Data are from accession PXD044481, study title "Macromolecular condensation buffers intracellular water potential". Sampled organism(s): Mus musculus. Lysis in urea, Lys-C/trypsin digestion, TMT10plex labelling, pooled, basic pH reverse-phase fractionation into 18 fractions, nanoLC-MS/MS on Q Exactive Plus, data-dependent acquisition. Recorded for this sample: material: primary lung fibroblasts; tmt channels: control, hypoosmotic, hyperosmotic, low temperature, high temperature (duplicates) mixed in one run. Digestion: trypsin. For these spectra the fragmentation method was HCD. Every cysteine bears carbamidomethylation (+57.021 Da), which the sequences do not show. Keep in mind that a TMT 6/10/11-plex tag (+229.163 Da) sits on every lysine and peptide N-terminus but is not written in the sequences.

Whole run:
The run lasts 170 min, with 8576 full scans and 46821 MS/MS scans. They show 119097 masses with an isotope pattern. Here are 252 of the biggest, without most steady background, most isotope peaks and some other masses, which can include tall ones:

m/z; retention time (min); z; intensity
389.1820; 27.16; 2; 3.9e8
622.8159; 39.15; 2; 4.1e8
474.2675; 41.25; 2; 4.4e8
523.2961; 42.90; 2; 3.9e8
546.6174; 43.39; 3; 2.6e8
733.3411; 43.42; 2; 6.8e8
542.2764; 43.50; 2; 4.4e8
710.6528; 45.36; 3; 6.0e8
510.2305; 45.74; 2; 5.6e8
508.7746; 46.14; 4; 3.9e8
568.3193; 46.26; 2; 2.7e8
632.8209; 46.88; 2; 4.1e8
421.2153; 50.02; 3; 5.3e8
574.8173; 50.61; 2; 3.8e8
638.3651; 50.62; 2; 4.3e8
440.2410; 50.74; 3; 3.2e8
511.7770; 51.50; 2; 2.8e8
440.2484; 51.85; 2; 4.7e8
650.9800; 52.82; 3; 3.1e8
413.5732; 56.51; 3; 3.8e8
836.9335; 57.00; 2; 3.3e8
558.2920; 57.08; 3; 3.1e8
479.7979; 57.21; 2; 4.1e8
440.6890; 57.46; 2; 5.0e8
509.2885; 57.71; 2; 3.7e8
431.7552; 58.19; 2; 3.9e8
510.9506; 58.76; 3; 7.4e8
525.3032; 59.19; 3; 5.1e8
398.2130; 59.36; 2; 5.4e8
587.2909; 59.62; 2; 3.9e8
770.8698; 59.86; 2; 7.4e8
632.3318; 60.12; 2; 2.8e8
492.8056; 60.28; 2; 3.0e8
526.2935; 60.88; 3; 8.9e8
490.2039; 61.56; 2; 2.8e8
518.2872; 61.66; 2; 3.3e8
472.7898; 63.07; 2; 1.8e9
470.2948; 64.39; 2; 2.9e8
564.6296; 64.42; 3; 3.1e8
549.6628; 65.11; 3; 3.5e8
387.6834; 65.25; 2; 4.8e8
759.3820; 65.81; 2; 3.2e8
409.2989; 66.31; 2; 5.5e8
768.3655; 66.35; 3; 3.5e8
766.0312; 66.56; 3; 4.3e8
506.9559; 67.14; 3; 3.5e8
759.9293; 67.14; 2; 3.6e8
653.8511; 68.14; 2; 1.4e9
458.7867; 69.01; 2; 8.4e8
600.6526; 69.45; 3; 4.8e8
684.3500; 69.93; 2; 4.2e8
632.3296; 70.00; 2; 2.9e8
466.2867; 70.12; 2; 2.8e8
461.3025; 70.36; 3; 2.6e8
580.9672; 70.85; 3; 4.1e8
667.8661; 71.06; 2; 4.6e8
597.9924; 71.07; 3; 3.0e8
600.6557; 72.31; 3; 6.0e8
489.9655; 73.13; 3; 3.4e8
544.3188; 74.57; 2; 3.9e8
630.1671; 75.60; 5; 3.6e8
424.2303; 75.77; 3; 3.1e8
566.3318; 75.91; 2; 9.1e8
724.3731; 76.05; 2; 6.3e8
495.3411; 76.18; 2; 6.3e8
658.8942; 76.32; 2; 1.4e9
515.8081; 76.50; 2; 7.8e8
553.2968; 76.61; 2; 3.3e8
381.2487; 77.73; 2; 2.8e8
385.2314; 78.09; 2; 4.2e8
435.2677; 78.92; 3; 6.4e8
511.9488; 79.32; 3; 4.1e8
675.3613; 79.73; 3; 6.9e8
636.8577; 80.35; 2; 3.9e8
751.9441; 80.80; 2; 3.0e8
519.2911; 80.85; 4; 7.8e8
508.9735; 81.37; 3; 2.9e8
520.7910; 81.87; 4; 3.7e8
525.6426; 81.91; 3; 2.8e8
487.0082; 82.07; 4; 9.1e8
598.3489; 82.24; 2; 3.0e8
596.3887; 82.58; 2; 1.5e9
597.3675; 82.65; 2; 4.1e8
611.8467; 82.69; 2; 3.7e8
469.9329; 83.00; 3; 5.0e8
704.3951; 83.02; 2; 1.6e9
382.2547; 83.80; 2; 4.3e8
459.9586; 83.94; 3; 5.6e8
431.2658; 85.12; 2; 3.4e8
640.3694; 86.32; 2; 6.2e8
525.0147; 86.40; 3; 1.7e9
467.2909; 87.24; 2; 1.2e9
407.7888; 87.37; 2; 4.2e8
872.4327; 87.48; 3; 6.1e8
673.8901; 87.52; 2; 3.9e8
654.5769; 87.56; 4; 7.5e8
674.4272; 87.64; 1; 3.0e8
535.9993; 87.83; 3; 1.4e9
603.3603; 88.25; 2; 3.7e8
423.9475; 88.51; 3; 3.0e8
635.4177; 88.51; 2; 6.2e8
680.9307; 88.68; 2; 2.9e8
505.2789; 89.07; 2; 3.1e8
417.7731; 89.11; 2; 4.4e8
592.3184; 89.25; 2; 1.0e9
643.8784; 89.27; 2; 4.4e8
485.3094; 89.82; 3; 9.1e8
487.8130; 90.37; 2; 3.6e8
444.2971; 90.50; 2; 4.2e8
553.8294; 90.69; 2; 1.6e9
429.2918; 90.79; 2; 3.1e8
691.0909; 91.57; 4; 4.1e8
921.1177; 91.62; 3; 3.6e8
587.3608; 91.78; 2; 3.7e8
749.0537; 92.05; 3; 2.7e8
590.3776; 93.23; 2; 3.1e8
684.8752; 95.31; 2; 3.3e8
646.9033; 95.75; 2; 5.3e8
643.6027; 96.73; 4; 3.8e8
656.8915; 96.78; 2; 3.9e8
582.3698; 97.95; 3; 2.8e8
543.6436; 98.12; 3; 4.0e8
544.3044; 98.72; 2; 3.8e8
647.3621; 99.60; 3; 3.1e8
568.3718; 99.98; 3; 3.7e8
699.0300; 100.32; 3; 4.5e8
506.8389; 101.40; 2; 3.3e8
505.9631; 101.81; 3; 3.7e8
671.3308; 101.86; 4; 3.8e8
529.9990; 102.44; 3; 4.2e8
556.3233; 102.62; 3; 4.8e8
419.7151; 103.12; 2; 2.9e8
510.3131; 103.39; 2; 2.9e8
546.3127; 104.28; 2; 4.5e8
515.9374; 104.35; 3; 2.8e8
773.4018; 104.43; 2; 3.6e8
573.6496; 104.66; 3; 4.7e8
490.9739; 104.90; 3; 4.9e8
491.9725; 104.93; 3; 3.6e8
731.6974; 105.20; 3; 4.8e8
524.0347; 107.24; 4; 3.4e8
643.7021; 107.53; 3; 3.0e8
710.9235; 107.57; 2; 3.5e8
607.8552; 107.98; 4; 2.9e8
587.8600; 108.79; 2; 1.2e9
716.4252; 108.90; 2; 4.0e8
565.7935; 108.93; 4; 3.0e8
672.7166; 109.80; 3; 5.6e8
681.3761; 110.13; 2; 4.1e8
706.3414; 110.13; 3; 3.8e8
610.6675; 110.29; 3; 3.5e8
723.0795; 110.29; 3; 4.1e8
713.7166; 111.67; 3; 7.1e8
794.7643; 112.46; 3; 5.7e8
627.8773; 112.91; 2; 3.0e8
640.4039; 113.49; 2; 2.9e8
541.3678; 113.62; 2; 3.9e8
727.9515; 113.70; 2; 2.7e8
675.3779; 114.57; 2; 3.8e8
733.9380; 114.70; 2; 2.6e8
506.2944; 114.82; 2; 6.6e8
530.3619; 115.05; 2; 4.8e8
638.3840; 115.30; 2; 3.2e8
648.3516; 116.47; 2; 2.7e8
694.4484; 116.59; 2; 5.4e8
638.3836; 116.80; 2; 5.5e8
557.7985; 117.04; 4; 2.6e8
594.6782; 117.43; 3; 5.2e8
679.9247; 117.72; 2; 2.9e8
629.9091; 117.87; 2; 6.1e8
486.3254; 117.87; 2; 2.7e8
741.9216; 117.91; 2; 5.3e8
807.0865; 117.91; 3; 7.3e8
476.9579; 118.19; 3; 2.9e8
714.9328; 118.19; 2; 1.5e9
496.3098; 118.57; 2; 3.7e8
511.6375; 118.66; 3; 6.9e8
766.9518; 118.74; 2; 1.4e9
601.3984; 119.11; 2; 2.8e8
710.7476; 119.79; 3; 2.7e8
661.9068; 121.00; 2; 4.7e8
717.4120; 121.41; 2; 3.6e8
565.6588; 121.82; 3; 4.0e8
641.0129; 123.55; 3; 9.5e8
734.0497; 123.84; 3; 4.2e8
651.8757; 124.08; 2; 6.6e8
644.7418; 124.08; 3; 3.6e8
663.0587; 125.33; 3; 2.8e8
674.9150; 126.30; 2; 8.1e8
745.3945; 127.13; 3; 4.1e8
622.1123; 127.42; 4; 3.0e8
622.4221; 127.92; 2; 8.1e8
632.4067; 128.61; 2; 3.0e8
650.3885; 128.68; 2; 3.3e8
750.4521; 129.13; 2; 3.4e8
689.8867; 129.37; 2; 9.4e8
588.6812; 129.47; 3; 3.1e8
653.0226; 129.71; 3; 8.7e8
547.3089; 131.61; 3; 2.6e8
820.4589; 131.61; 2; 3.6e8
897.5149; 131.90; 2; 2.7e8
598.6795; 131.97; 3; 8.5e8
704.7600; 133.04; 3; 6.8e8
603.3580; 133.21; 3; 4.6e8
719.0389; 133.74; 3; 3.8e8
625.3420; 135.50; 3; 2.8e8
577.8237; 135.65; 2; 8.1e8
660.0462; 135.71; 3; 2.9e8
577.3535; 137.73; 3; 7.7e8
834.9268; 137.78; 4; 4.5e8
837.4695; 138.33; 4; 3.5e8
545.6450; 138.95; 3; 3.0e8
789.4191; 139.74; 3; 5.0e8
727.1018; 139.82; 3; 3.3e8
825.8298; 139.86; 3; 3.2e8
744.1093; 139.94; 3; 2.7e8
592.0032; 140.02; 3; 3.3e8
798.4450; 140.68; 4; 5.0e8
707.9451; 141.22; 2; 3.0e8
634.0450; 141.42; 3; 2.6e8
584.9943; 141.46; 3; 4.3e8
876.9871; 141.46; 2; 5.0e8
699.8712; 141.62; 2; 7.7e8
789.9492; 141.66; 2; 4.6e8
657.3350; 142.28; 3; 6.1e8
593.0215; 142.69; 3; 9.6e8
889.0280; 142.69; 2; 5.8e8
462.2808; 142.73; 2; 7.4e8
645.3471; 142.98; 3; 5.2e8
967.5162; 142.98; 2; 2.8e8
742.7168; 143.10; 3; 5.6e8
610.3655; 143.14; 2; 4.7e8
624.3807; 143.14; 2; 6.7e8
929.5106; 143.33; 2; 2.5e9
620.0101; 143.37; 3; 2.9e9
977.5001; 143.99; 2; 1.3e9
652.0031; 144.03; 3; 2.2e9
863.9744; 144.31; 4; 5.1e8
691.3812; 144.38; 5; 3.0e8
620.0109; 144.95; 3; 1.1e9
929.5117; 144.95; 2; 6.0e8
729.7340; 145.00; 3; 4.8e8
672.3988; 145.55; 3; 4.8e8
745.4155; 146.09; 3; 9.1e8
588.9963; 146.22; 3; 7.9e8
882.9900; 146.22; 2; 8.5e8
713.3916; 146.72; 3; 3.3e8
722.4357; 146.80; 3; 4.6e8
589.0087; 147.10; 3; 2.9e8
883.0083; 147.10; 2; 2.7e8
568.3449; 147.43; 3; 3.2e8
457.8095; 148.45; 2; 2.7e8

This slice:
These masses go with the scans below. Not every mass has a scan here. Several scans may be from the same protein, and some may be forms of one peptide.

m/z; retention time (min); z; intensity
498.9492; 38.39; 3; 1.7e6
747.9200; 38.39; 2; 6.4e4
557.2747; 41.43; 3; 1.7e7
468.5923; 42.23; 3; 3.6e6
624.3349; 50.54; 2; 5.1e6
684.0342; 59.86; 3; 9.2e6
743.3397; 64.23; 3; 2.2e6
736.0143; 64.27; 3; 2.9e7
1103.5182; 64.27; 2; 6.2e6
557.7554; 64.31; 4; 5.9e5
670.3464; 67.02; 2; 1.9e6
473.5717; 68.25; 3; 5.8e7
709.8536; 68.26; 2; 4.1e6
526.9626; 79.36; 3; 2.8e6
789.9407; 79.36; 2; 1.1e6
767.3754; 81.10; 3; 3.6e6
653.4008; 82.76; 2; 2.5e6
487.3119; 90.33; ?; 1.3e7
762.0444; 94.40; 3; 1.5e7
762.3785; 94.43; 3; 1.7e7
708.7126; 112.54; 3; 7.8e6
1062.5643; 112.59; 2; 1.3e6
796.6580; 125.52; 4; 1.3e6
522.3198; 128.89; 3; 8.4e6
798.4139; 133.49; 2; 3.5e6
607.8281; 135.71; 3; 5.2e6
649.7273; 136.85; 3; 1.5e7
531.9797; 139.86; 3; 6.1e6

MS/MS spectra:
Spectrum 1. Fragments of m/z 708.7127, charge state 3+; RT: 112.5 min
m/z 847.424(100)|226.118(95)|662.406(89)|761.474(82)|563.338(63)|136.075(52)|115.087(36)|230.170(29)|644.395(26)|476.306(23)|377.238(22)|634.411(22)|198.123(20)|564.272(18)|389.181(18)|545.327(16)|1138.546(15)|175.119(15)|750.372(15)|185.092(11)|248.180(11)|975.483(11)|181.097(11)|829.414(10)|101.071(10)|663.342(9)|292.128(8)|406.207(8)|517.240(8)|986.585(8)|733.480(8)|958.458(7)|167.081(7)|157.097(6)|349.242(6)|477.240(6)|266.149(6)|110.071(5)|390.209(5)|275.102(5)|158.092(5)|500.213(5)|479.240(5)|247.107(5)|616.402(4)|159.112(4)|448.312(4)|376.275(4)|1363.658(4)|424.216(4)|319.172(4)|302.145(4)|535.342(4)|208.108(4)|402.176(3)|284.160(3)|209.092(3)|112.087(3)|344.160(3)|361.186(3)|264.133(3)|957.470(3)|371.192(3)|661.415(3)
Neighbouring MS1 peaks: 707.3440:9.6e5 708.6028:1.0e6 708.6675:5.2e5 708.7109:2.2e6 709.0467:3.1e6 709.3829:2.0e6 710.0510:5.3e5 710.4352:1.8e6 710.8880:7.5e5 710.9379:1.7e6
Likeliest peptide: FVSVVPQYQPSVSSAGSR - 99%
Fragment matches:
| m/z | ion |
|---|---|
| 101.071 | imm(Q) |
| 112.087 | imm(R-NH3) |
| 136.075 | imm(Y) |
| 157.097 | internal PS-CO |
| 158.092 | y1-NH3 |
| 167.081 | internal PS-H2O |
| 175.119 | y1 |
| 185.092 | internal PS |
| 198.123 | internal PQ-CO |
| 226.118 | internal PQ |
| 230.170 | whole tag |
| 264.133 | internal QY-CO |
| 266.149 | internal PSV-H2O |
| 284.160 | internal PSV |
| 292.128 | internal QY |
| 302.145 | y3-NH3 |
| 319.172 | y3 |
| 349.242 | a1 |
| 371.192 | internal PSVS |
| 377.238 | b1 |
| 389.181 | internal PQY |
| 390.209 | y4 |
| 424.216 | y9(2+) |
| 448.312 | a2 |
| 476.306 | b2 |
| 477.240 | y5 |
| 479.240 | y10-H2O(2+) |
| 517.240 | internal PQYQ |
| 535.342 | a3 |
| 545.327 | b3-H2O |
| 563.338 | b3 |
| 564.272 | y6 |
| 634.411 | a4 |
| 644.395 | b4-H2O |
| 662.406 | b4 |
| 663.342 | y7 |
| 733.480 | a5 |
| 750.372 | y8 |
| 761.474 | b5 |
| 829.414 | y9-H2O |
| 847.424 | y9 |
| 957.470 | y10-H2O |
| 958.458 | y10-NH3 |
| 975.483 | y10 |
| 986.585 | b7 |
| 1138.546 | y11 |
| 1363.658 | y13 |

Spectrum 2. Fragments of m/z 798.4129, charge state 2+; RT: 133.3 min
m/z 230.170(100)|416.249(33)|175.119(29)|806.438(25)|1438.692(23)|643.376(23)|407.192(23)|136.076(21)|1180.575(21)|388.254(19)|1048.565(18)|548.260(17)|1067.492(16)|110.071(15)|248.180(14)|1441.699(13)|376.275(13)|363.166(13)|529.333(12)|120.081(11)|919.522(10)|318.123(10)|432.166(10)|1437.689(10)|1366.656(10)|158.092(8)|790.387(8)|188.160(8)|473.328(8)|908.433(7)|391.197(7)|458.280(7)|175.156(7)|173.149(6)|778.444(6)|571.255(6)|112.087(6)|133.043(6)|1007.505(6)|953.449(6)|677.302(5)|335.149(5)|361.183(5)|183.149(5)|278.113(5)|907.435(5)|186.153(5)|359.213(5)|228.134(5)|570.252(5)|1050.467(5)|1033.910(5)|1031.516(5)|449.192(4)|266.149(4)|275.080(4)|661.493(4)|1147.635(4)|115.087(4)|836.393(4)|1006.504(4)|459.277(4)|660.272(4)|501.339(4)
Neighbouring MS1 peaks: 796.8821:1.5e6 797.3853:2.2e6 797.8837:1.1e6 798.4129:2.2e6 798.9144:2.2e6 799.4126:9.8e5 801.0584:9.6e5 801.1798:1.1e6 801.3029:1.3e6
Likeliest peptide: WINYLEVNCR - 99%
Fragment matches:
| m/z | ion |
|---|---|
| 112.087 | imm(R-NH3) |
| 133.043 | imm(C(cam)) |
| 136.076 | imm(Y) |
| 158.092 | y1-NH3 |
| 175.119 | y1 |
| 228.134 | internal IN |
| 230.170 | whole tag |
| 275.080 | internal NC |
| 278.113 | internal NY |
| 318.123 | y2-NH3 |
| 335.149 | y2 |
| 388.254 | a1 |
| 391.197 | internal INY |
| 416.249 | b1 |
| 432.166 | y3-NH3 |
| 449.192 | y3 |
| 501.339 | a2 |
| 529.333 | b2 |
| 548.260 | y4 |
| 643.376 | b3 |
| 660.272 | y5-NH3 |
| 677.302 | y5 |
| 778.444 | a4 |
| 790.387 | y6 |
| 806.438 | b4 |
| 919.522 | b5 |
| 953.449 | y7 |
| 1048.565 | b6 |
| 1050.467 | y8-NH3 |
| 1067.492 | y8 |
| 1147.635 | b7 |
| 1180.575 | y9 |

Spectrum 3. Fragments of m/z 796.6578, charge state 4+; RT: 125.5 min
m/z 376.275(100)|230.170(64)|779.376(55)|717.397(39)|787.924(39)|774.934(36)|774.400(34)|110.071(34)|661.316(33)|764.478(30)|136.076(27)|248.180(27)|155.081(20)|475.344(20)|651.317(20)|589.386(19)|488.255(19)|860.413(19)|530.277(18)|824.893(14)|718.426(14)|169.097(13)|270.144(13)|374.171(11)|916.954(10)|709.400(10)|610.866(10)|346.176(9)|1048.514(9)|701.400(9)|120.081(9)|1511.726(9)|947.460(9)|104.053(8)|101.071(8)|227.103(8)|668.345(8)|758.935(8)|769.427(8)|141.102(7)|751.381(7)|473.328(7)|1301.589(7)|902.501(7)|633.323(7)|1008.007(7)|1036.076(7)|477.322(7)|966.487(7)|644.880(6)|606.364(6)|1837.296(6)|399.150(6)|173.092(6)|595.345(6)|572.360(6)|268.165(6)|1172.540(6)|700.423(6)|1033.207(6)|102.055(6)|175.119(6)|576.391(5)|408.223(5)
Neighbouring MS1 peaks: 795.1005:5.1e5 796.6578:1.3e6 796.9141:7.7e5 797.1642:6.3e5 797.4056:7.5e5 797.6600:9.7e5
Likeliest peptide: DGQMLPGEDEPLHALVTANTM(ox)ENVK - 99%
Fragment matches:
| m/z | ion |
|---|---|
| 101.071 | imm(Q) |
| 102.055 | imm(E) |
| 104.053 | imm(M) |
| 110.071 | imm(H) |
| 230.170 | whole tag |
| 268.165 | internal LPG |
| 376.275 | y1 |
| 399.150 | internal PGED |
| 475.344 | y2 |
| 530.277 | b3 |
| 572.360 | y3-NH3 |
| 589.386 | y3 |
| 633.323 | a4 |
| 661.316 | b4 |
| 700.423 | y4-H2O |
| 701.400 | y4-NH3 |
| 718.426 | y4 |
| 774.400 | b5 |
| 824.893 | b13(2+) |
| 860.413 | b14(2+) |
| 916.954 | b15(2+) |
| 966.487 | b16(2+) |
| 1008.007 | b17-H2O(2+) |
| 1172.540 | b9 |
| 1301.589 | b10 |
| 1511.726 | b12 |

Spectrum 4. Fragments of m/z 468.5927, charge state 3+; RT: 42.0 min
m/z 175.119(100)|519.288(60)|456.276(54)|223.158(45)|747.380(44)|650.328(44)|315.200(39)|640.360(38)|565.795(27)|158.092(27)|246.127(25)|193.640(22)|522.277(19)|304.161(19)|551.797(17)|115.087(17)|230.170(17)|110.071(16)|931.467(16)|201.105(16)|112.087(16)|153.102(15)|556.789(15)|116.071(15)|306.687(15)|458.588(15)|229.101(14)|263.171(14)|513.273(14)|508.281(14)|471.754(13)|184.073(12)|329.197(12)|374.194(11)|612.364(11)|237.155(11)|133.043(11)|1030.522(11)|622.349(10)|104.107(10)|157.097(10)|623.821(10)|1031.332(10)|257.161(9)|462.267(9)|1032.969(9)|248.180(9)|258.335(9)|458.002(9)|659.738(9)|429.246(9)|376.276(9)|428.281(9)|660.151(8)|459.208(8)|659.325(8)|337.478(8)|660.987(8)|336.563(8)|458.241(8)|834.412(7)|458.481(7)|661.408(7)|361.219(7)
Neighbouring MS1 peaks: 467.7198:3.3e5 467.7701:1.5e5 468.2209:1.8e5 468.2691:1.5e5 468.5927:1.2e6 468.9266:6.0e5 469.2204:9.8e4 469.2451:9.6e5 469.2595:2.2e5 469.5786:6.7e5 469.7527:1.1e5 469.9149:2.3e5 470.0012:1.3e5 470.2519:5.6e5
Likeliest peptide: RSPSPMGTSVR - 99%
Fragment matches:
| m/z | ion |
|---|---|
| 112.087 | imm(R-NH3) |
| 158.092 | y1-NH3 |
| 175.119 | y1 |
| 193.640 | b1(2+) |
| 201.105 | internal PM-CO |
| 229.101 | internal PM |
| 230.170 | whole tag |
| 237.155 | b2(2+) |
| 257.161 | y2-NH3 |
| 329.197 | b4(2+) |
| 361.219 | y3 |
| 374.194 | y7(2+) |
| 456.276 | b2-NH3 |
| 462.267 | y4 |
| 471.754 | b7(2+) |
| 513.273 | b8-H2O(2+) |
| 519.288 | y5 |
| 522.277 | b8(2+) |
| 556.789 | b9-H2O(2+) |
| 565.795 | b9(2+) |
| 640.360 | b4-NH3 |
| 650.328 | y6 |
| 747.380 | y7 |
| 834.412 | y8 |
| 931.467 | y9 |

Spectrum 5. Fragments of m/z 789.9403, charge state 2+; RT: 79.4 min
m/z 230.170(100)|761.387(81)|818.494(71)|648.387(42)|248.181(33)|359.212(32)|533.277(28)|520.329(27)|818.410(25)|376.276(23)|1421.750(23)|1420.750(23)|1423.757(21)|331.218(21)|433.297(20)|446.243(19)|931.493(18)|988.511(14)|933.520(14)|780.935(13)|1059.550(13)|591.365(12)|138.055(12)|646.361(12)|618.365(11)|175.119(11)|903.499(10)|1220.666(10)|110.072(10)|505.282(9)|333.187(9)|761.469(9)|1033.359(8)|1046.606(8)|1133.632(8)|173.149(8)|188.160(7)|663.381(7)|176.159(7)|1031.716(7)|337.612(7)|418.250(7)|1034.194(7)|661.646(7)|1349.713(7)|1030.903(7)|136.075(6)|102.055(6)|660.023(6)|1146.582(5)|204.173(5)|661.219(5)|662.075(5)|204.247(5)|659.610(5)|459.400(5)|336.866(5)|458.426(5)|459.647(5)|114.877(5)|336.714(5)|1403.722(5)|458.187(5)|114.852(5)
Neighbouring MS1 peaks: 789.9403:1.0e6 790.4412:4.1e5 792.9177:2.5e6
Likeliest peptide: ESSLDGLGASGK - 99%
Fragment matches:
| m/z | ion |
|---|---|
| 102.055 | imm(E) |
| 230.170 | whole tag |
| 331.218 | a1 |
| 359.212 | b1 |
| 376.276 | y1 |
| 418.250 | a2 |
| 433.297 | y2 |
| 446.243 | b2 |
| 505.282 | a3 |
| 520.329 | y3 |
| 533.277 | b3 |
| 591.365 | y4 |
| 618.365 | a4 |
| 646.361 | b4 |
| 648.387 | y5 |
| 761.387 | b5 |
| 761.469 | y6 |
| 780.935 | precursor-H2O(2+) |
| 818.410 | b6 |
| 818.494 | y7 |
| 903.499 | a7 |
| 931.493 | b7 |
| 933.520 | y8 |
| 988.511 | b8 |
| 1046.606 | y9 |
| 1059.550 | b9 |
| 1133.632 | y10 |
| 1146.582 | b10 |
| 1220.666 | y11 |

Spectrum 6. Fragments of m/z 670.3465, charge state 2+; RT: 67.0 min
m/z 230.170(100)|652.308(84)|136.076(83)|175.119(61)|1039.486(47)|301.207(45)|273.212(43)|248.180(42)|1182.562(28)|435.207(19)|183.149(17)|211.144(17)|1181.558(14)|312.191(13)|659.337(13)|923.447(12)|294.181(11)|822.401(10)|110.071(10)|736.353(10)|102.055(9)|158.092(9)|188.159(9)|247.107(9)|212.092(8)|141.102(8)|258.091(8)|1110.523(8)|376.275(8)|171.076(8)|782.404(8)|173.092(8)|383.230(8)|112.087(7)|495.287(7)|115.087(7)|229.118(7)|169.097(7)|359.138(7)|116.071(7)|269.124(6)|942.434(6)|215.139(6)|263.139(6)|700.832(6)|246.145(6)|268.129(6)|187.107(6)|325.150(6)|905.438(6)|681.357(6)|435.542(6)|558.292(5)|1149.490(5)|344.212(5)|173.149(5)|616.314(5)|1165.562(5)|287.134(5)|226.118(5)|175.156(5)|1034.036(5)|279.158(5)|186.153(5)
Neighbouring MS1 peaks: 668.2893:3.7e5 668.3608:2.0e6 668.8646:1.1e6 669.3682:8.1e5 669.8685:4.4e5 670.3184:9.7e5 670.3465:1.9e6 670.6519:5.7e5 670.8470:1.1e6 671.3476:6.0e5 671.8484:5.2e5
Likeliest peptide: APCTYTLER - 99%
Fragment matches:
| m/z | ion |
|---|---|
| 102.055 | imm(E) |
| 112.087 | imm(R-NH3) |
| 136.076 | imm(Y) |
| 158.092 | y1-NH3 |
| 175.119 | y1 |
| 230.170 | whole tag |
| 273.212 | a1 |
| 287.134 | y2-NH3 |
| 301.207 | b1 |
| 359.138 | internal PCT |
| 558.292 | b3 |
| 659.337 | b4 |
| 681.357 | y5 |
| 782.404 | y6 |
| 822.401 | b5 |
| 905.438 | b6-H2O |
| 923.447 | b6 |
| 942.434 | y7 |
| 1039.486 | y8 |

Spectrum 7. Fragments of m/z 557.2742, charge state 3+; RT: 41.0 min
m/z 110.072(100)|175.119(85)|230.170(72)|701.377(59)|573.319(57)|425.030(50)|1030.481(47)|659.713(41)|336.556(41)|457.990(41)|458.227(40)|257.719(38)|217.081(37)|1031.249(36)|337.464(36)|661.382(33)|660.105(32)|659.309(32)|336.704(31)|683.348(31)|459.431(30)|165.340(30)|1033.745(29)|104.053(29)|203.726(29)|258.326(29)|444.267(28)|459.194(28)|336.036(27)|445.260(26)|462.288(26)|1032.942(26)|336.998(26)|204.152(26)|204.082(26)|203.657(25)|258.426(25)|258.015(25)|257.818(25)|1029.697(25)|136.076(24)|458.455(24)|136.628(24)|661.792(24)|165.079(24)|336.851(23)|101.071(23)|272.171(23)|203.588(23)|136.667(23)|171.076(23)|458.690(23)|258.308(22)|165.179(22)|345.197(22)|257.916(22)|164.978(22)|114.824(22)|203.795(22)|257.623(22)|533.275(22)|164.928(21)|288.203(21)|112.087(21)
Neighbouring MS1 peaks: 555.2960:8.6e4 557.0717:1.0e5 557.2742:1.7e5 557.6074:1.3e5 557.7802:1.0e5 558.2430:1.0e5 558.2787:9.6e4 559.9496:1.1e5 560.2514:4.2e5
Likeliest peptide: unknown

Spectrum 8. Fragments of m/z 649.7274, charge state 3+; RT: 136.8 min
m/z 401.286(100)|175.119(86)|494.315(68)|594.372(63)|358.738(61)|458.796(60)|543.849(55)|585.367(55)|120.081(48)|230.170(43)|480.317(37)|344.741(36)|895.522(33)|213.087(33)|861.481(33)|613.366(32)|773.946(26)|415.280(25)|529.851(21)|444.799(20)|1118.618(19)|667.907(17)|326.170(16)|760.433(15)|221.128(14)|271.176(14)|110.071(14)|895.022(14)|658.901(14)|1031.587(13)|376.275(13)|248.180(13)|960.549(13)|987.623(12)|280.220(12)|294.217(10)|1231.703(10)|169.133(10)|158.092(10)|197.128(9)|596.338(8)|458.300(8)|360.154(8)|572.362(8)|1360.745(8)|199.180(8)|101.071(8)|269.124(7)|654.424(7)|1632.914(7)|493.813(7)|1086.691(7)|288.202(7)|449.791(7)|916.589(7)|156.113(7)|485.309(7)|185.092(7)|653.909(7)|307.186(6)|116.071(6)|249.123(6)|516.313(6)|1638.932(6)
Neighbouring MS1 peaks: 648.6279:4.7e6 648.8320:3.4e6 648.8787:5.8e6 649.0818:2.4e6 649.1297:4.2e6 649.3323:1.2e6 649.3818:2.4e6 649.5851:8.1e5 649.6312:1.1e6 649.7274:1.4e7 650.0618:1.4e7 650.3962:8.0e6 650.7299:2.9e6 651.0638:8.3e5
Likeliest peptide: KELSAVTFPDIIR - 99%
Fragment matches:
| m/z | ion |
|---|---|
| 120.081 | imm(F) |
| 158.092 | y1-NH3 |
| 175.119 | y1 |
| 185.092 | internal PD-CO |
| 213.087 | internal PD |
| 221.128 | internal TF-CO |
| 230.170 | whole tag |
| 249.123 | internal TF |
| 271.176 | y2-NH3 |
| 288.202 | y2 |
| 294.217 | b1(2+) |
| 307.186 | y5(2+) |
| 326.170 | internal PDI |
| 358.738 | b2(2+) |
| 360.154 | internal FPD |
| 401.286 | y3 |
| 415.280 | b3(2+) |
| 449.791 | b4-H2O(2+) |
| 458.796 | b4(2+) |
| 485.309 | b5-H2O(2+) |
| 494.315 | b5(2+) |
| 516.313 | y4 |
| 543.849 | b6(2+) |
| 585.367 | b7-H2O(2+) |
| 594.372 | b7(2+) |
| 596.338 | y5-NH3 |
| 613.366 | y5 |
| 658.901 | b8-H2O(2+) |
| 667.907 | b8(2+) |
| 760.433 | y6 |
| 773.946 | b10(2+) |
| 861.481 | y7 |
| 916.589 | b4 |
| 960.549 | y8 |
| 987.623 | b5 |
| 1031.587 | y9 |
| 1086.691 | b6 |
| 1118.618 | y10 |
| 1231.703 | y11 |
| 1360.745 | y12 |

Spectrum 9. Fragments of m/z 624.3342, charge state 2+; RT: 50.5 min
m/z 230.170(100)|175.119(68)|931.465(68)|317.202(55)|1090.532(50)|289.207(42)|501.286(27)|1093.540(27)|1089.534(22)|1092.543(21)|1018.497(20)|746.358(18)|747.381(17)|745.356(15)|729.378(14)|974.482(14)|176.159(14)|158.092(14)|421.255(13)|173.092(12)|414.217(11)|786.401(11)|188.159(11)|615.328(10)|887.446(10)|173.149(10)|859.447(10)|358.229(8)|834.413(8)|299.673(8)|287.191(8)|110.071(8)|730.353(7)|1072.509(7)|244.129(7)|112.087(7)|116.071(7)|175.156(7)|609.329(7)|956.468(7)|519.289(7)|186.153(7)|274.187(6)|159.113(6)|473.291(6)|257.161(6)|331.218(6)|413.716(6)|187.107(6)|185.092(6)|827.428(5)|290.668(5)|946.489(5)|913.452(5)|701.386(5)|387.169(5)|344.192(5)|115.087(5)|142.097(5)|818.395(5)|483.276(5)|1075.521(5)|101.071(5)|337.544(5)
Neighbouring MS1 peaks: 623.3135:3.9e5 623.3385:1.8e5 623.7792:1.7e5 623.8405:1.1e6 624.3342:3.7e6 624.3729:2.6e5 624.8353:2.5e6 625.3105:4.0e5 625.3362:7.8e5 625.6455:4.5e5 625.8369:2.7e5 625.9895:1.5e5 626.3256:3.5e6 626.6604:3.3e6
Relative to scan 4, this peptide measures about 156.10 Da lighter. The peaks in common include that scan's y1, y5, y7, y8 and y9.
Likeliest peptide: SPSPMGTSVR - 99%
Fragment matches:
| m/z | ion |
|---|---|
| 112.087 | imm(R-NH3) |
| 158.092 | y1-NH3 |
| 159.113 | internal SV-CO |
| 175.119 | y1 |
| 185.092 | internal PS |
| 187.107 | internal SV |
| 230.170 | whole tag |
| 257.161 | y2-NH3 |
| 274.187 | y2 |
| 289.207 | a1 |
| 317.202 | b1 |
| 344.192 | y3-NH3 |
| 387.169 | internal PMGT |
| 473.291 | a3 |
| 483.276 | b3-H2O |
| 501.286 | b3 |
| 519.289 | y5 |
| 615.328 | precursor-H2O(2+) |
| 701.386 | a5 |
| 729.378 | b5 |
| 730.353 | y7-NH3 |
| 747.381 | y7 |
| 786.401 | b6 |
| 834.413 | y8 |
| 887.446 | b7 |
| 913.452 | y9-H2O |
| 931.465 | y9 |
| 946.489 | a8 |
| 956.468 | b8-H2O |
| 974.482 | b8 |

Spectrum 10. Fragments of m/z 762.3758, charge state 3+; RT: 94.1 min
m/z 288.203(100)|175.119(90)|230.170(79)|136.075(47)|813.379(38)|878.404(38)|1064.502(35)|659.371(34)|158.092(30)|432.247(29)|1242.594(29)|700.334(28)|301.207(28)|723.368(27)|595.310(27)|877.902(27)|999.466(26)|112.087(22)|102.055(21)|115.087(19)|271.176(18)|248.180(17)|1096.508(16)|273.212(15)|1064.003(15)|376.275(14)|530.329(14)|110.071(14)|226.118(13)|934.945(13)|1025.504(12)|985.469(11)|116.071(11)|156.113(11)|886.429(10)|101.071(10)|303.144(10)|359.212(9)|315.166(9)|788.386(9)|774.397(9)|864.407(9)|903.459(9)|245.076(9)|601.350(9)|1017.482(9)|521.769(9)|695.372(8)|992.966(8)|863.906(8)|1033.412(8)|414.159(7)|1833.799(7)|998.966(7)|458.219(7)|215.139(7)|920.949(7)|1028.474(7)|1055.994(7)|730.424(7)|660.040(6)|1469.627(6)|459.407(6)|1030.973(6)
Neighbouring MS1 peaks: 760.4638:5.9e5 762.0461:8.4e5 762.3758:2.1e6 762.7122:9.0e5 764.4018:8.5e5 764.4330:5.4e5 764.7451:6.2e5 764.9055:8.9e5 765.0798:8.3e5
Likeliest peptide: AMYQYRPQNEDELELR via the M+1 peak - 90%
Fragment matches:
| m/z | ion |
|---|---|
| 101.071 | imm(Q) |
| 102.055 | imm(E) |
| 112.087 | imm(R-NH3) |
| 136.075 | imm(Y) |
| 158.092 | y1-NH3 |
| 175.119 | y1 |
| 226.118 | internal PQ |
| 230.170 | whole tag |
| 245.076 | internal ED |
| 271.176 | y2-NH3 |
| 273.212 | a1 |
| 288.203 | y2 |
| 301.207 | b1 |
| 432.247 | b2 |
| 521.769 | b6(2+) |
| 530.329 | y4 |
| 595.310 | b3 |
| 659.371 | y5 |
| 695.372 | a4 |
| 723.368 | b4 |
| 774.397 | y6 |
| 813.379 | b11(2+) |
| 877.902 | b12(2+) |
| 878.404 | b12(2+) 13C |
| 886.429 | b5 |
| 998.966 | b14(2+) |
| 999.466 | y8-H2O |
| 1017.482 | y8 |
| 1025.504 | b6-NH3 |
| 1242.594 | y10 |

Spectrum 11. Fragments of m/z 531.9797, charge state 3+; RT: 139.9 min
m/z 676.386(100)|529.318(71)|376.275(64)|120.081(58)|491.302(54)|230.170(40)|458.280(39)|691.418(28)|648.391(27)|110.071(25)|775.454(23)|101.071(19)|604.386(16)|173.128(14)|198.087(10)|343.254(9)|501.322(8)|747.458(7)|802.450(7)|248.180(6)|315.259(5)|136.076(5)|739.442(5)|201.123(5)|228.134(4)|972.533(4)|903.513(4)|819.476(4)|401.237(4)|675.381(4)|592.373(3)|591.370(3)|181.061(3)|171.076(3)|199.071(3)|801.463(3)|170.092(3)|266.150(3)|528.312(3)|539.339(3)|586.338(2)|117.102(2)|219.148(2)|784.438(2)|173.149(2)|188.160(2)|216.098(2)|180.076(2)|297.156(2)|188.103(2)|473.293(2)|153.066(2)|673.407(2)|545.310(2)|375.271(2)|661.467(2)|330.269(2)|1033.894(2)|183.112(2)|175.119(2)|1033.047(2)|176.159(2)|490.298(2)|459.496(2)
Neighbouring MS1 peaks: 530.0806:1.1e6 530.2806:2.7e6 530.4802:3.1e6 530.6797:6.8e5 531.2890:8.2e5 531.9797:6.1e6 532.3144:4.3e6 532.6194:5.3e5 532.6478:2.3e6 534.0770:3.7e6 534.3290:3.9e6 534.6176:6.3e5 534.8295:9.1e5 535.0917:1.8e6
Likeliest peptide: IDAFVQSLDK - 99%
Fragment matches:
| m/z | ion |
|---|---|
| 101.071 | imm(Q) |
| 120.081 | imm(F) |
| 173.128 | internal SL-CO |
| 183.112 | internal SL-H2O |
| 188.103 | internal QS-CO |
| 198.087 | internal QS-H2O |
| 201.123 | internal SL |
| 216.098 | internal QS |
| 228.134 | internal VQ |
| 230.170 | whole tag |
| 315.259 | a1 |
| 343.254 | b1 |
| 376.275 | y1 |
| 401.237 | y5-H2O(2+) |
| 458.280 | b2 |
| 473.293 | y2-H2O |
| 491.302 | y2 |
| 501.322 | a3 |
| 529.318 | b3 |
| 604.386 | y3 |
| 648.391 | a4 |
| 673.407 | y4-H2O |
| 676.386 | b4 |
| 691.418 | y4 |
| 747.458 | a5 |
| 775.454 | b5 |
| 801.463 | y5-H2O |
| 802.450 | y5-NH3 |
| 819.476 | y5 |
| 903.513 | b6 |
| 972.533 | b7-H2O |

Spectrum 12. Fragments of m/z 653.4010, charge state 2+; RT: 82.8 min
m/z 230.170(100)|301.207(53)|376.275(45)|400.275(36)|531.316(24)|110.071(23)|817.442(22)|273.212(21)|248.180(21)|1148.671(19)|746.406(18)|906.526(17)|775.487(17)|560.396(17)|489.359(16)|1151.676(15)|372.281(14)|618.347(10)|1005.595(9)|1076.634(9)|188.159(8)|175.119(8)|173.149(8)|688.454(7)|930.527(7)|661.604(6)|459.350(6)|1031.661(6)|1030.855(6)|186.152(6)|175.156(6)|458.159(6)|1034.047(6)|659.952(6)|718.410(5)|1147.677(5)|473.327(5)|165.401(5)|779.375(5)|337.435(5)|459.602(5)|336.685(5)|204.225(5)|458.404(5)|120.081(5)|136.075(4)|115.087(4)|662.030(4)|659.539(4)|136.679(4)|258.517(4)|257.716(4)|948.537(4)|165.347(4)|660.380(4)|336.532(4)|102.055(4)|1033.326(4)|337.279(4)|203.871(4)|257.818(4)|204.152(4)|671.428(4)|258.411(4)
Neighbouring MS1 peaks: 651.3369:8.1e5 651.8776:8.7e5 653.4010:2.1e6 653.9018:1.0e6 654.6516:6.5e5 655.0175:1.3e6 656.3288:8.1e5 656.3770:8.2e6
Likeliest peptide: AVMSQALK - 99%
Fragment matches:
| m/z | ion |
|---|---|
| 230.170 | whole tag |
| 273.212 | a1 |
| 301.207 | b1 |
| 372.281 | a2 |
| 376.275 | y1 |
| 400.275 | b2 |
| 489.359 | y2 |
| 531.316 | b3 |
| 560.396 | y3 |
| 618.347 | b4 |
| 671.428 | y4-NH3 |
| 688.454 | y4 |
| 718.410 | a5 |
| 746.406 | b5 |
| 775.487 | y5 |
| 817.442 | b6 |
| 906.526 | y6 |
| 930.527 | b7 |
| 1005.595 | y7 |

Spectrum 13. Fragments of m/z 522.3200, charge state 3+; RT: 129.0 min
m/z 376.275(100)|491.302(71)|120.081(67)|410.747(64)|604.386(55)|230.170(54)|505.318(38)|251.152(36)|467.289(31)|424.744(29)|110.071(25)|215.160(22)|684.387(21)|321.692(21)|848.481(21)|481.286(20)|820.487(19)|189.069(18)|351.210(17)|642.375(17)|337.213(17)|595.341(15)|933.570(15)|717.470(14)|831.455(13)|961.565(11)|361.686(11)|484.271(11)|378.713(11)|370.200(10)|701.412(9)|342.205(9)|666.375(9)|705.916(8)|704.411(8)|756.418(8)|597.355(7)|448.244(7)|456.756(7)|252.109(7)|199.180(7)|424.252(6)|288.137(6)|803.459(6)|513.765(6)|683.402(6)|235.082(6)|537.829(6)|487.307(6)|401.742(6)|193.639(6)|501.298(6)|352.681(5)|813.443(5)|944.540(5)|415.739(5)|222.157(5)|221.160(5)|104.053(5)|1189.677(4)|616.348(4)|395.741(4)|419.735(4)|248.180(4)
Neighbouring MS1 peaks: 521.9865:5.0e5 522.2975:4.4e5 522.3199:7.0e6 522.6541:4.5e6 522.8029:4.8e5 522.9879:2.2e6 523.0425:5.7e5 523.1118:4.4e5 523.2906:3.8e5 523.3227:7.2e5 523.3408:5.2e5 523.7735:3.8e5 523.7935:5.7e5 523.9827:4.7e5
Likeliest peptide: RDLSFLLDK - 99%
Fragment matches:
| m/z | ion |
|---|---|
| 120.081 | imm(F) |
| 193.639 | b1(2+) |
| 230.170 | whole tag |
| 251.152 | b2(2+) |
| 342.205 | b4-H2O(2+) |
| 351.210 | b4(2+) |
| 376.275 | y1 |
| 415.739 | b5-H2O(2+) |
| 424.744 | b5(2+) |
| 481.286 | b6(2+) |
| 484.271 | b2-NH3 |
| 491.302 | y2 |
| 501.298 | b2 |
| 537.829 | b7(2+) |
| 595.341 | b8(2+) |
| 597.355 | b3-NH3 |
| 604.386 | y3 |
| 683.402 | b4-H2O |
| 684.387 | b4-NH3 |
| 701.412 | b4 |
| 717.470 | y4 |
| 820.487 | a5 |
| 831.455 | b5-NH3 |
| 848.481 | b5 |
| 933.570 | a6 |
| 944.540 | b6-NH3 |
| 961.565 | b6 |
| 1189.677 | b8 |

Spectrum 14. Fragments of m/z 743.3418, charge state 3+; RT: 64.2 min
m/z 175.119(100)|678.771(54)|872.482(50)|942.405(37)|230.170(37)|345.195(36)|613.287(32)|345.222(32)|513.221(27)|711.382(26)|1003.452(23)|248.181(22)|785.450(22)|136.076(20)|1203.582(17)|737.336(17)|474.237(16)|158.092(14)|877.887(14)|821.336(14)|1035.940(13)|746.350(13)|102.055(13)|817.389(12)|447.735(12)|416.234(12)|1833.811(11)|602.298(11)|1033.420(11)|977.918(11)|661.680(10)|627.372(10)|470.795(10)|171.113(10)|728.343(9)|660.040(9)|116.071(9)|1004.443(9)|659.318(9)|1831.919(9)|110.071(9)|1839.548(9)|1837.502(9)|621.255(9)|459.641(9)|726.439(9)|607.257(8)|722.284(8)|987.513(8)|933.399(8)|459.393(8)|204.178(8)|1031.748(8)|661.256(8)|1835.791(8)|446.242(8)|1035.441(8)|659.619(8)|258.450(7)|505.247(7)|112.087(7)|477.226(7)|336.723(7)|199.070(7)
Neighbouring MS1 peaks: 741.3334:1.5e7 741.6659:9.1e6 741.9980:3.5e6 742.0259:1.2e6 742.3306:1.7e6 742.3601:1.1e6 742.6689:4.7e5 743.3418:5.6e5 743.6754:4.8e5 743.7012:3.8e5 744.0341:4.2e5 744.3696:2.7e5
Likeliest peptide: DEQGSAADSEDSPTIEAVR, carrying a sodium ion in place of a proton (+21.982 Da) at an undetermined site - 90%
Fragment matches:
| m/z | ion |
|---|---|
| 102.055 | imm(E) |
| 112.087 | imm(R-NH3) |
| 158.092 | y1-NH3 |
| 171.113 | internal AV |
| 175.119 | y1 |
| 230.170 | whole tag |
| 345.195 | b1 |
| 345.222 | y3 |
| 446.242 | a2 |
| 474.237 | b2 |
| 602.298 | b3 |
| 659.318 | b4 |
| 728.343 | b5-H2O |
| 737.336 | precursor-H2O(3+) |
| 746.350 | b5 |
| 785.450 | y7 |
| 817.389 | b6 |
| 872.482 | y8 |
| 877.887 | y17(2+) |
| 933.399 | y18-H2O(2+) |
| 942.405 | y18(2+) |
| 987.513 | y9 |
| 1203.582 | y11 |

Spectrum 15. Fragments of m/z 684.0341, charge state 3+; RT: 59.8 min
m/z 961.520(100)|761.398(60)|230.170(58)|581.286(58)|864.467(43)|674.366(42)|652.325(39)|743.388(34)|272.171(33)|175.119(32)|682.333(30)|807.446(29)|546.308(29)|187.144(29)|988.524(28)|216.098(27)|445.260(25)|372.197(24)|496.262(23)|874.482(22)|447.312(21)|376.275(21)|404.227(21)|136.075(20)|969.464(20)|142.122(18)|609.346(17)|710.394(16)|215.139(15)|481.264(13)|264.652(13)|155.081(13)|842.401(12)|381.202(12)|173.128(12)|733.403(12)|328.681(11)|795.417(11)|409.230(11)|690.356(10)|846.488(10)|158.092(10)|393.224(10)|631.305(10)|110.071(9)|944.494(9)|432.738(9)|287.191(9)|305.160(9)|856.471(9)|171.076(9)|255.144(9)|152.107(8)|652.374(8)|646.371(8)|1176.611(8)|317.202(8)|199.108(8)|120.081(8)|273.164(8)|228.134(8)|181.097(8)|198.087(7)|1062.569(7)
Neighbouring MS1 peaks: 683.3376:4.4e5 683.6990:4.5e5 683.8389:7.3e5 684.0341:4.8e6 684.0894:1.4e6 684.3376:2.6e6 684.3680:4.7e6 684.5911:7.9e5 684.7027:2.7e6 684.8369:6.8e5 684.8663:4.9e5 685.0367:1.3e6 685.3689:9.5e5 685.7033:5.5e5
Likeliest peptide: SQTQSLNTPGPTLSHPR - 99%
Fragment matches:
| m/z | ion |
|---|---|
| 110.071 | imm(H) |
| 155.081 | internal PG |
| 158.092 | y1-NH3 |
| 175.119 | y1 |
| 181.097 | internal TP-H2O |
| 187.144 | internal TL-CO |
| 198.087 | internal QS-H2O |
| 199.108 | internal TP |
| 215.139 | internal TL |
| 216.098 | internal QS |
| 228.134 | internal LN |
| 230.170 | whole tag |
| 255.144 | y2-NH3 |
| 272.171 | y2 |
| 317.202 | b1 |
| 404.227 | y7(2+) |
| 409.230 | y3 |
| 432.738 | y8(2+) |
| 445.260 | b2 |
| 481.264 | y9(2+) |
| 496.262 | y4 |
| 546.308 | b3 |
| 609.346 | y5 |
| 646.371 | a4 |
| 674.366 | b4 |
| 710.394 | y6 |
| 733.403 | a5 |
| 743.388 | b5-H2O |
| 761.398 | b5 |
| 807.446 | y7 |
| 846.488 | a6 |
| 856.471 | b6-H2O |
| 864.467 | y8 |
| 874.482 | b6 |
| 944.494 | y9-NH3 |
| 961.520 | y9 |
| 988.524 | b7 |
| 1062.569 | y10 |
| 1176.611 | y11 |

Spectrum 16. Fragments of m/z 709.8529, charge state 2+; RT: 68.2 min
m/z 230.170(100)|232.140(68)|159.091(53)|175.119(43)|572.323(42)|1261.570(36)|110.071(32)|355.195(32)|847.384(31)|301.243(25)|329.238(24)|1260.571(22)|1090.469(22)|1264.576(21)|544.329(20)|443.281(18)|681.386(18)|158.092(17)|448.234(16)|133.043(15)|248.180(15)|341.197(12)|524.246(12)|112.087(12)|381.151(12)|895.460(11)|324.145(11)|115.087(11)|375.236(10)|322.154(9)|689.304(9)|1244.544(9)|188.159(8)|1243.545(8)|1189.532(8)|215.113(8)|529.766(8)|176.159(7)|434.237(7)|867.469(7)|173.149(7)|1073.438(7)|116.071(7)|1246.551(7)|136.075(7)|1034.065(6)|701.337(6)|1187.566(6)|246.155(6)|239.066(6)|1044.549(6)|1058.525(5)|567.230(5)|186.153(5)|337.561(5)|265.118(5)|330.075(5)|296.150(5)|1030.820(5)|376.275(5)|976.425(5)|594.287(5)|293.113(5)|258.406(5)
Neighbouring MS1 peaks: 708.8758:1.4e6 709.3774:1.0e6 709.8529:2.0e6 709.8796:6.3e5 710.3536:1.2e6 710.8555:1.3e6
Likeliest peptide: VNEHWYEGR - 99%
Fragment matches:
| m/z | ion |
|---|---|
| 110.071 | imm(H) |
| 112.087 | imm(R-NH3) |
| 136.075 | imm(Y) |
| 158.092 | y1-NH3 |
| 159.091 | imm(W) |
| 175.119 | y1 |
| 215.113 | y2-NH3 |
| 230.170 | whole tag |
| 232.140 | y2 |
| 265.118 | internal YE-CO |
| 293.113 | internal YE |
| 296.150 | internal HW-CO |
| 301.243 | a1 |
| 324.145 | internal HW |
| 329.238 | b1 |
| 355.195 | b4(2+) |
| 381.151 | internal NEH |
| 443.281 | b2 |
| 448.234 | b5(2+) |
| 524.246 | y4 |
| 529.766 | b6(2+) |
| 544.329 | a3 |
| 567.230 | internal NEHW |
| 572.323 | b3 |
| 594.287 | b7(2+) |
| 701.337 | precursor-NH3(2+) |
| 847.384 | y6 |
| 867.469 | a5 |
| 895.460 | b5 |
| 976.425 | y7 |
| 1058.525 | b6 |
| 1073.438 | y8-NH3 |
| 1090.469 | y8 |
| 1187.566 | b7 |

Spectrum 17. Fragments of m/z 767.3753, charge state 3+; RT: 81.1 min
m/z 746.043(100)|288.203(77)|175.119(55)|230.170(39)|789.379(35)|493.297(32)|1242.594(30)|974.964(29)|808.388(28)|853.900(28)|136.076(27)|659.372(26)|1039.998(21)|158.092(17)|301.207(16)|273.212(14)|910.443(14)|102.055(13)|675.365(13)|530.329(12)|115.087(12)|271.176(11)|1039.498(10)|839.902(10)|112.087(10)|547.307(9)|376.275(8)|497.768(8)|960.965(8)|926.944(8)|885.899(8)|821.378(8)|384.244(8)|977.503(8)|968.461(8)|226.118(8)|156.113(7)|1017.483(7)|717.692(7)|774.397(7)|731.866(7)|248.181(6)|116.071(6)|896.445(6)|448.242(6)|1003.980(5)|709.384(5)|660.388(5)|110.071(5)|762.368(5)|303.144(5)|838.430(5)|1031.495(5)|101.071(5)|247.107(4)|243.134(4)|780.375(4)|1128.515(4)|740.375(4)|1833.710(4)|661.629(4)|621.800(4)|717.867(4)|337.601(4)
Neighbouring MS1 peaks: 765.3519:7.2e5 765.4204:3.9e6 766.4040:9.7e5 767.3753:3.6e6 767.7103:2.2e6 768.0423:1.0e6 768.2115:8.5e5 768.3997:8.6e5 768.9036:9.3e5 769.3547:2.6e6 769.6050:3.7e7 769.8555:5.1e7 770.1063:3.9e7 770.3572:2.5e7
Likeliest peptide: AM(ox)YQYRPQNEDELELR - 99%
Fragment matches:
| m/z | ion |
|---|---|
| 101.071 | imm(Q) |
| 102.055 | imm(E) |
| 112.087 | imm(R-NH3) |
| 136.076 | imm(Y) |
| 158.092 | y1-NH3 |
| 175.119 | y1 |
| 230.170 | whole tag |
| 271.176 | y2-NH3 |
| 273.212 | a1 |
| 288.203 | y2 |
| 301.207 | b1 |
| 384.244 | b2-CH4SO |
| 448.242 | b2 |
| 530.329 | y4 |
| 547.307 | b3-CH4SO |
| 621.800 | y10(2+) |
| 659.372 | y5 |
| 675.365 | b4-CH4SO |
| 746.043 | precursor-CH4SO(3+) |
| 774.397 | y6 |
| 821.378 | b11(2+) |
| 838.430 | b5-CH4SO |
| 885.899 | b12(2+) |
| 926.944 | y14(2+) |
| 1017.483 | y8 |
| 1128.515 | y9-NH3 |
| 1242.594 | y10 |

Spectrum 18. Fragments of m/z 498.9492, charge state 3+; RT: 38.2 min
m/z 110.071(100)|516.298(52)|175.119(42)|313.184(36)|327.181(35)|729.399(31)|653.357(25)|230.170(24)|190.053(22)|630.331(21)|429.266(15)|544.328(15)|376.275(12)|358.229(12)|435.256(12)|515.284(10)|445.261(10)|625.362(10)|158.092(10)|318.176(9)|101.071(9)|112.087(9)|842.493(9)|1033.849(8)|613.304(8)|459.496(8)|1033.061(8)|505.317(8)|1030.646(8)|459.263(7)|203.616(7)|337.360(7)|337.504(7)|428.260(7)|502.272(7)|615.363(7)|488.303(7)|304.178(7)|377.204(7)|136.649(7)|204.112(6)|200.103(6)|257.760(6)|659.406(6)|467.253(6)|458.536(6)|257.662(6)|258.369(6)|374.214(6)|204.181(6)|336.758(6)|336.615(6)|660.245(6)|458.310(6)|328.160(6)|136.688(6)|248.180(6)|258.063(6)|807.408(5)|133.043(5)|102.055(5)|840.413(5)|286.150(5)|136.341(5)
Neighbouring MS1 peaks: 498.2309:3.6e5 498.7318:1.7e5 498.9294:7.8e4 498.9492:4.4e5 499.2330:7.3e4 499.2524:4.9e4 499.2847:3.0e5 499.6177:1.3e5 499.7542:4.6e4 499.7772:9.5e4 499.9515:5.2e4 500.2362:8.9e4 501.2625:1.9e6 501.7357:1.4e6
Likeliest peptide: QASHIVQQAQR - 99%
Fragment matches:
| m/z | ion |
|---|---|
| 101.071 | imm(Q) |
| 110.071 | imm(H) |
| 112.087 | imm(R-NH3) |
| 158.092 | y1-NH3 |
| 175.119 | y1 |
| 200.103 | internal QA |
| 230.170 | whole tag |
| 286.150 | y2-NH3 |
| 318.176 | b4-H2O(2+) |
| 327.181 | b4(2+) |
| 328.160 | internal QQA |
| 358.229 | b1 |
| 374.214 | y3 |
| 429.266 | b2 |
| 488.303 | a3 |
| 502.272 | y4 |
| 516.298 | b3 |
| 613.304 | y5-NH3 |
| 625.362 | a4 |
| 630.331 | y5 |
| 653.357 | b4 |
| 729.399 | y6 |

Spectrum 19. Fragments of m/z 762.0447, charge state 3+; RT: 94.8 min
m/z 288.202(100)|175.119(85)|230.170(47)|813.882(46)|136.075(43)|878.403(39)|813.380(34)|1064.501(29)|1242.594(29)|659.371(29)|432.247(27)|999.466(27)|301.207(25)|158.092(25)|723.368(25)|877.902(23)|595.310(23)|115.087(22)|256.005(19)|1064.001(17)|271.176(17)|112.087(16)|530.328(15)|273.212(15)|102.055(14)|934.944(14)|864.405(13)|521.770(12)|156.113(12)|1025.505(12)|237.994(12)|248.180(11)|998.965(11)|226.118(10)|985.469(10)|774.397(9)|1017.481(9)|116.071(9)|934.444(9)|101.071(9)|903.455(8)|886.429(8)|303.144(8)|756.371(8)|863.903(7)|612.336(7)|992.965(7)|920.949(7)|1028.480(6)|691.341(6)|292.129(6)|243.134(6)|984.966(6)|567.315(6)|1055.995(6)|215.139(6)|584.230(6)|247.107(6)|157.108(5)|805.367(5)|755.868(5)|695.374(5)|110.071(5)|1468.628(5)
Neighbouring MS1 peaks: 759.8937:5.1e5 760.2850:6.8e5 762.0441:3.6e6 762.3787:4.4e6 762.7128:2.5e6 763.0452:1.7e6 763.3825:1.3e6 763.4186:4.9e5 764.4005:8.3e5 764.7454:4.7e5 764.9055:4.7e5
Compared with scan 17, the neutral mass is about 15.99 Da lighter. Recurring here: that scan's b1, y1, y2, y4, y5, y6, y8 and y10. Moved by the same mass, divided by the ion's charge: that scan's b2 to 432.247, b11(2+) to 813.380, b12(2+) to 877.902.
Likeliest peptide: AMYQYRPQNEDELELR - 99%
Fragment matches:
| m/z | ion |
|---|---|
| 101.071 | imm(Q) |
| 102.055 | imm(E) |
| 112.087 | imm(R-NH3) |
| 136.075 | imm(Y) |
| 157.108 | y1-H2O |
| 158.092 | y1-NH3 |
| 175.119 | y1 |
| 215.139 | internal EL-CO |
| 226.118 | internal PQ |
| 230.170 | whole tag |
| 243.134 | internal EL |
| 271.176 | y2-NH3 |
| 273.212 | a1 |
| 288.202 | y2 |
| 292.129 | internal YQ |
| 301.207 | b1 |
| 432.247 | b2 |
| 521.770 | b6(2+) |
| 530.328 | y4 |
| 567.315 | a3 |
| 584.230 | internal PQNED |
| 595.310 | b3 |
| 659.371 | y5 |
| 691.341 | b9(2+) |
| 695.374 | a4 |
| 723.368 | b4 |
| 755.868 | b10(2+) |
| 756.371 | precursor-NH3(3+) |
| 774.397 | y6 |
| 813.380 | b11(2+) |
| 813.882 | b11(2+) 13C |
| 877.902 | b12(2+) |
| 878.403 | b12(2+) 13C |
| 886.429 | b5 |
| 934.444 | b13(2+) |
| 934.944 | b13(2+) 13C |
| 998.965 | b14(2+) |
| 999.466 | y8-H2O |
| 1017.481 | y8 |
| 1025.505 | b6-NH3 |
| 1242.594 | y10 |

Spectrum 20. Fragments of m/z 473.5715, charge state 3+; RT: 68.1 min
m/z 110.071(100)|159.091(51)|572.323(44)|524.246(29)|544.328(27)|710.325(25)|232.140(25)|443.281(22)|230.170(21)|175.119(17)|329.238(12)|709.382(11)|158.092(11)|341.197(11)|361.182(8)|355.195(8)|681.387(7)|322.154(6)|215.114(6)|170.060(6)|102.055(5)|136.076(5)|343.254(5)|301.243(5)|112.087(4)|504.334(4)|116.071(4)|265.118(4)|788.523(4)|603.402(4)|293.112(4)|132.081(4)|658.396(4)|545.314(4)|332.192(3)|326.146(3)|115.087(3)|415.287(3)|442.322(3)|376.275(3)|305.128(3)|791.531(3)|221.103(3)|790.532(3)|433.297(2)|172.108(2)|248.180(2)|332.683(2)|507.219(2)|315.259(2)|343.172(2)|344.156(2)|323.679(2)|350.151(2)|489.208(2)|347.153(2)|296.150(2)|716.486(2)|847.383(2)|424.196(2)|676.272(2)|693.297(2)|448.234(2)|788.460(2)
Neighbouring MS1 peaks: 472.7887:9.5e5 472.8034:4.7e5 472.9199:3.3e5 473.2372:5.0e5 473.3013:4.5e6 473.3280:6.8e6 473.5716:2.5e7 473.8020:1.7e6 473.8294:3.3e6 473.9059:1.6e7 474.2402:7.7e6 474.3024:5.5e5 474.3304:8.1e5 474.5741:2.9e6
Same neutral mass as scan 16, at another charge and at about the same time. Recurring here: that scan's b2, b3, b4(2+), b5(2+), y1, y2, y4 and y6.
Likeliest peptide: VNEHWYEGR - 99%
Fragment matches:
| m/z | ion |
|---|---|
| 102.055 | imm(E) |
| 110.071 | imm(H) |
| 112.087 | imm(R-NH3) |
| 136.076 | imm(Y) |
| 158.092 | y1-NH3 |
| 159.091 | imm(W) |
| 175.119 | y1 |
| 215.114 | y2-NH3 |
| 230.170 | whole tag |
| 232.140 | y2 |
| 265.118 | internal YE-CO |
| 293.112 | internal YE |
| 301.243 | a1 |
| 322.154 | internal WY-CO |
| 326.146 | y7(3+) |
| 329.238 | b1 |
| 343.172 | y3-H2O |
| 344.156 | y3-NH3 |
| 347.153 | y5-NH3(2+) |
| 350.151 | internal WY |
| 355.195 | b4(2+) |
| 361.182 | y3 |
| 415.287 | a2 |
| 424.196 | y6(2+) |
| 443.281 | b2 |
| 448.234 | b5(2+) |
| 507.219 | y4-NH3 |
| 524.246 | y4 |
| 544.328 | a3 |
| 572.323 | b3 |
| 681.387 | a4 |
| 693.297 | y5-NH3 |
| 709.382 | b4 |
| 710.325 | y5 |
| 847.383 | y6 |

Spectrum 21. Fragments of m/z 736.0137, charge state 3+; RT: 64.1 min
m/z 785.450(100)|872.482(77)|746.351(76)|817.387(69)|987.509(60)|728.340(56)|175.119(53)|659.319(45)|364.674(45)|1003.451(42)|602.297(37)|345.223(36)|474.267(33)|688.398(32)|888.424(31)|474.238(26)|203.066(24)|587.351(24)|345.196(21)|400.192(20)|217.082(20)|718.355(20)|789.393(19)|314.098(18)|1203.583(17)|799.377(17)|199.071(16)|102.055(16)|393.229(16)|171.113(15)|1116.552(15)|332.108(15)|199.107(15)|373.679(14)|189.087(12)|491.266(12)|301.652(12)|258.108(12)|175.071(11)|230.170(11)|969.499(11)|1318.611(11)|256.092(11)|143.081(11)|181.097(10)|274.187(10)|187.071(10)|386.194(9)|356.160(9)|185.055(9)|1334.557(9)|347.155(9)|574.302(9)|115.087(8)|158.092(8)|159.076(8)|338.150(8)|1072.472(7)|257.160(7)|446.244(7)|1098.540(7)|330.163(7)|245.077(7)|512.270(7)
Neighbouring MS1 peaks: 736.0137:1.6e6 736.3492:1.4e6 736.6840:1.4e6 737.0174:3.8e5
Relative to scan 14, the neutral mass is about 21.98 Da lighter. Shared peaks include that scan's b5, b6, y1, y3, y7, y8, y9 and y11.
Likeliest peptide: DEQGSAADSEDSPTIEAVR - 99%
Fragment matches:
| m/z | ion |
|---|---|
| 102.055 | imm(E) |
| 115.087 | internal AA-CO |
| 143.081 | internal AA |
| 158.092 | y1-NH3 |
| 159.076 | internal SA |
| 171.113 | internal AV |
| 175.071 | internal DS-CO |
| 175.119 | y1 |
| 181.097 | internal PT-H2O |
| 185.055 | internal DS-H2O |
| 187.071 | internal AD |
| 189.087 | internal SE-CO |
| 199.071 | internal SE-H2O |
| 199.107 | internal PT |
| 203.066 | internal DS |
| 217.082 | internal SE |
| 230.170 | whole tag |
| 245.077 | internal ED |
| 257.160 | y2-NH3 |
| 258.108 | internal EQ |
| 274.187 | y2 |
| 314.098 | internal DSE-H2O |
| 332.108 | internal DSE |
| 345.196 | b1 |
| 345.223 | y3 |
| 393.229 | y7(2+) |
| 446.244 | a2 |
| 474.238 | b2 |
| 474.267 | y4 |
| 512.270 | internal PTIEA |
| 574.302 | a3 |
| 587.351 | y5 |
| 602.297 | b3 |
| 659.319 | b4 |
| 688.398 | y6 |
| 718.355 | a5 |
| 728.340 | b5-H2O |
| 746.351 | b5 |
| 785.450 | y7 |
| 789.393 | a6 |
| 799.377 | b6-H2O |
| 817.387 | b6 |
| 872.482 | y8 |
| 888.424 | b7 |
| 969.499 | y9-H2O |
| 987.509 | y9 |
| 1003.451 | b8 |
| 1072.472 | b9-H2O |
| 1098.540 | y10-H2O |
| 1116.552 | y10 |
| 1203.583 | y11 |
| 1318.611 | y12 |
| 1334.557 | b11 |

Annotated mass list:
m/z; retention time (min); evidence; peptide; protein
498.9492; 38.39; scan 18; QASHIVQQAQR; Phldb2
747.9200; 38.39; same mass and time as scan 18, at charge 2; QASHIVQQAQR; Phldb2
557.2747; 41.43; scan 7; unassigned; -
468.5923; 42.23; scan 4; RSPSPMGTSVR; Phldb2
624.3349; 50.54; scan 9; SPSPMGTSVR; Phldb2
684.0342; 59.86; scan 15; SQTQSLNTPGPTLSHPR; Sorbs3
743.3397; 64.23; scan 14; DEQGSAADSEDSPTIEAVR, carrying a sodium ion in place of a proton (+21.982 Da) at an undetermined site; Alad
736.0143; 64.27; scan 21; DEQGSAADSEDSPTIEAVR; Alad
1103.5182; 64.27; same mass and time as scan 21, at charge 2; DEQGSAADSEDSPTIEAVR; Alad
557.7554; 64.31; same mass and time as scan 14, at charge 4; DEQGSAADSEDSPTIEAVR and a sodium ion in place of a proton (+21.982 Da), position not fixed by the fragments; Alad
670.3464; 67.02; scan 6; APCTYTLER; Speg
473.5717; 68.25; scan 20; VNEHWYEGR; Sorbs3
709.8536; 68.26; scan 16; VNEHWYEGR; Sorbs3
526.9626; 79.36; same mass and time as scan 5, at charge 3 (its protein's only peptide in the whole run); ESSLDGLGASGK; Ppp1r13l (rests on one peptide)
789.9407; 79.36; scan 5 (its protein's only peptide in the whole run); ESSLDGLGASGK; Ppp1r13l (rests on one peptide)
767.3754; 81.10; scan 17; AM(ox)YQYRPQNEDELELR; Sorbs3
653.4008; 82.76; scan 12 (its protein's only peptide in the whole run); AVMSQALK; Ets2 (rests on one peptide)
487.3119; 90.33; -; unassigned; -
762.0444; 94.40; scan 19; AMYQYRPQNEDELELR; Sorbs3
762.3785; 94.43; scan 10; AMYQYRPQNEDELELR via the M+1 peak; Sorbs3
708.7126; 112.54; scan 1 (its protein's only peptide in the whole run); FVSVVPQYQPSVSSAGSR; Rftn1 (rests on one peptide)
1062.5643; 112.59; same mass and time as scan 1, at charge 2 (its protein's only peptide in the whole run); FVSVVPQYQPSVSSAGSR; Rftn1 (rests on one peptide)
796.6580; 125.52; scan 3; DGQMLPGEDEPLHALVTANTM(ox)ENVK; Sf1
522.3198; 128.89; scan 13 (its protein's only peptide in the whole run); RDLSFLLDK; Phf2 (rests on one peptide)
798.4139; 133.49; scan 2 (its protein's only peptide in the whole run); WINYLEVNCR; Acsl4 (rests on one peptide)
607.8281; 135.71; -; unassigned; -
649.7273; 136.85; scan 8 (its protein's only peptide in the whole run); KELSAVTFPDIIR; Stat1 (rests on one peptide)
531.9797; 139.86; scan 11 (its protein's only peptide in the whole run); IDAFVQSLDK; Sepsecs (rests on one peptide)

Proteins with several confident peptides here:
- Scans 4, 9 and 18: 3 peptides of Pleckstrin homology-like domain family B member 2 (Phldb2, Q8K1N2). These scans cover residues 70-80 and 767-777 of its 1249 residues.
- Scans 10, 15, 16, 17, 19 and 20: 3 peptides of Vinexin (Sorbs3, Q9R1Z8). These scans cover residues 551-559, 641-657 and 681-696 of its 733 residues.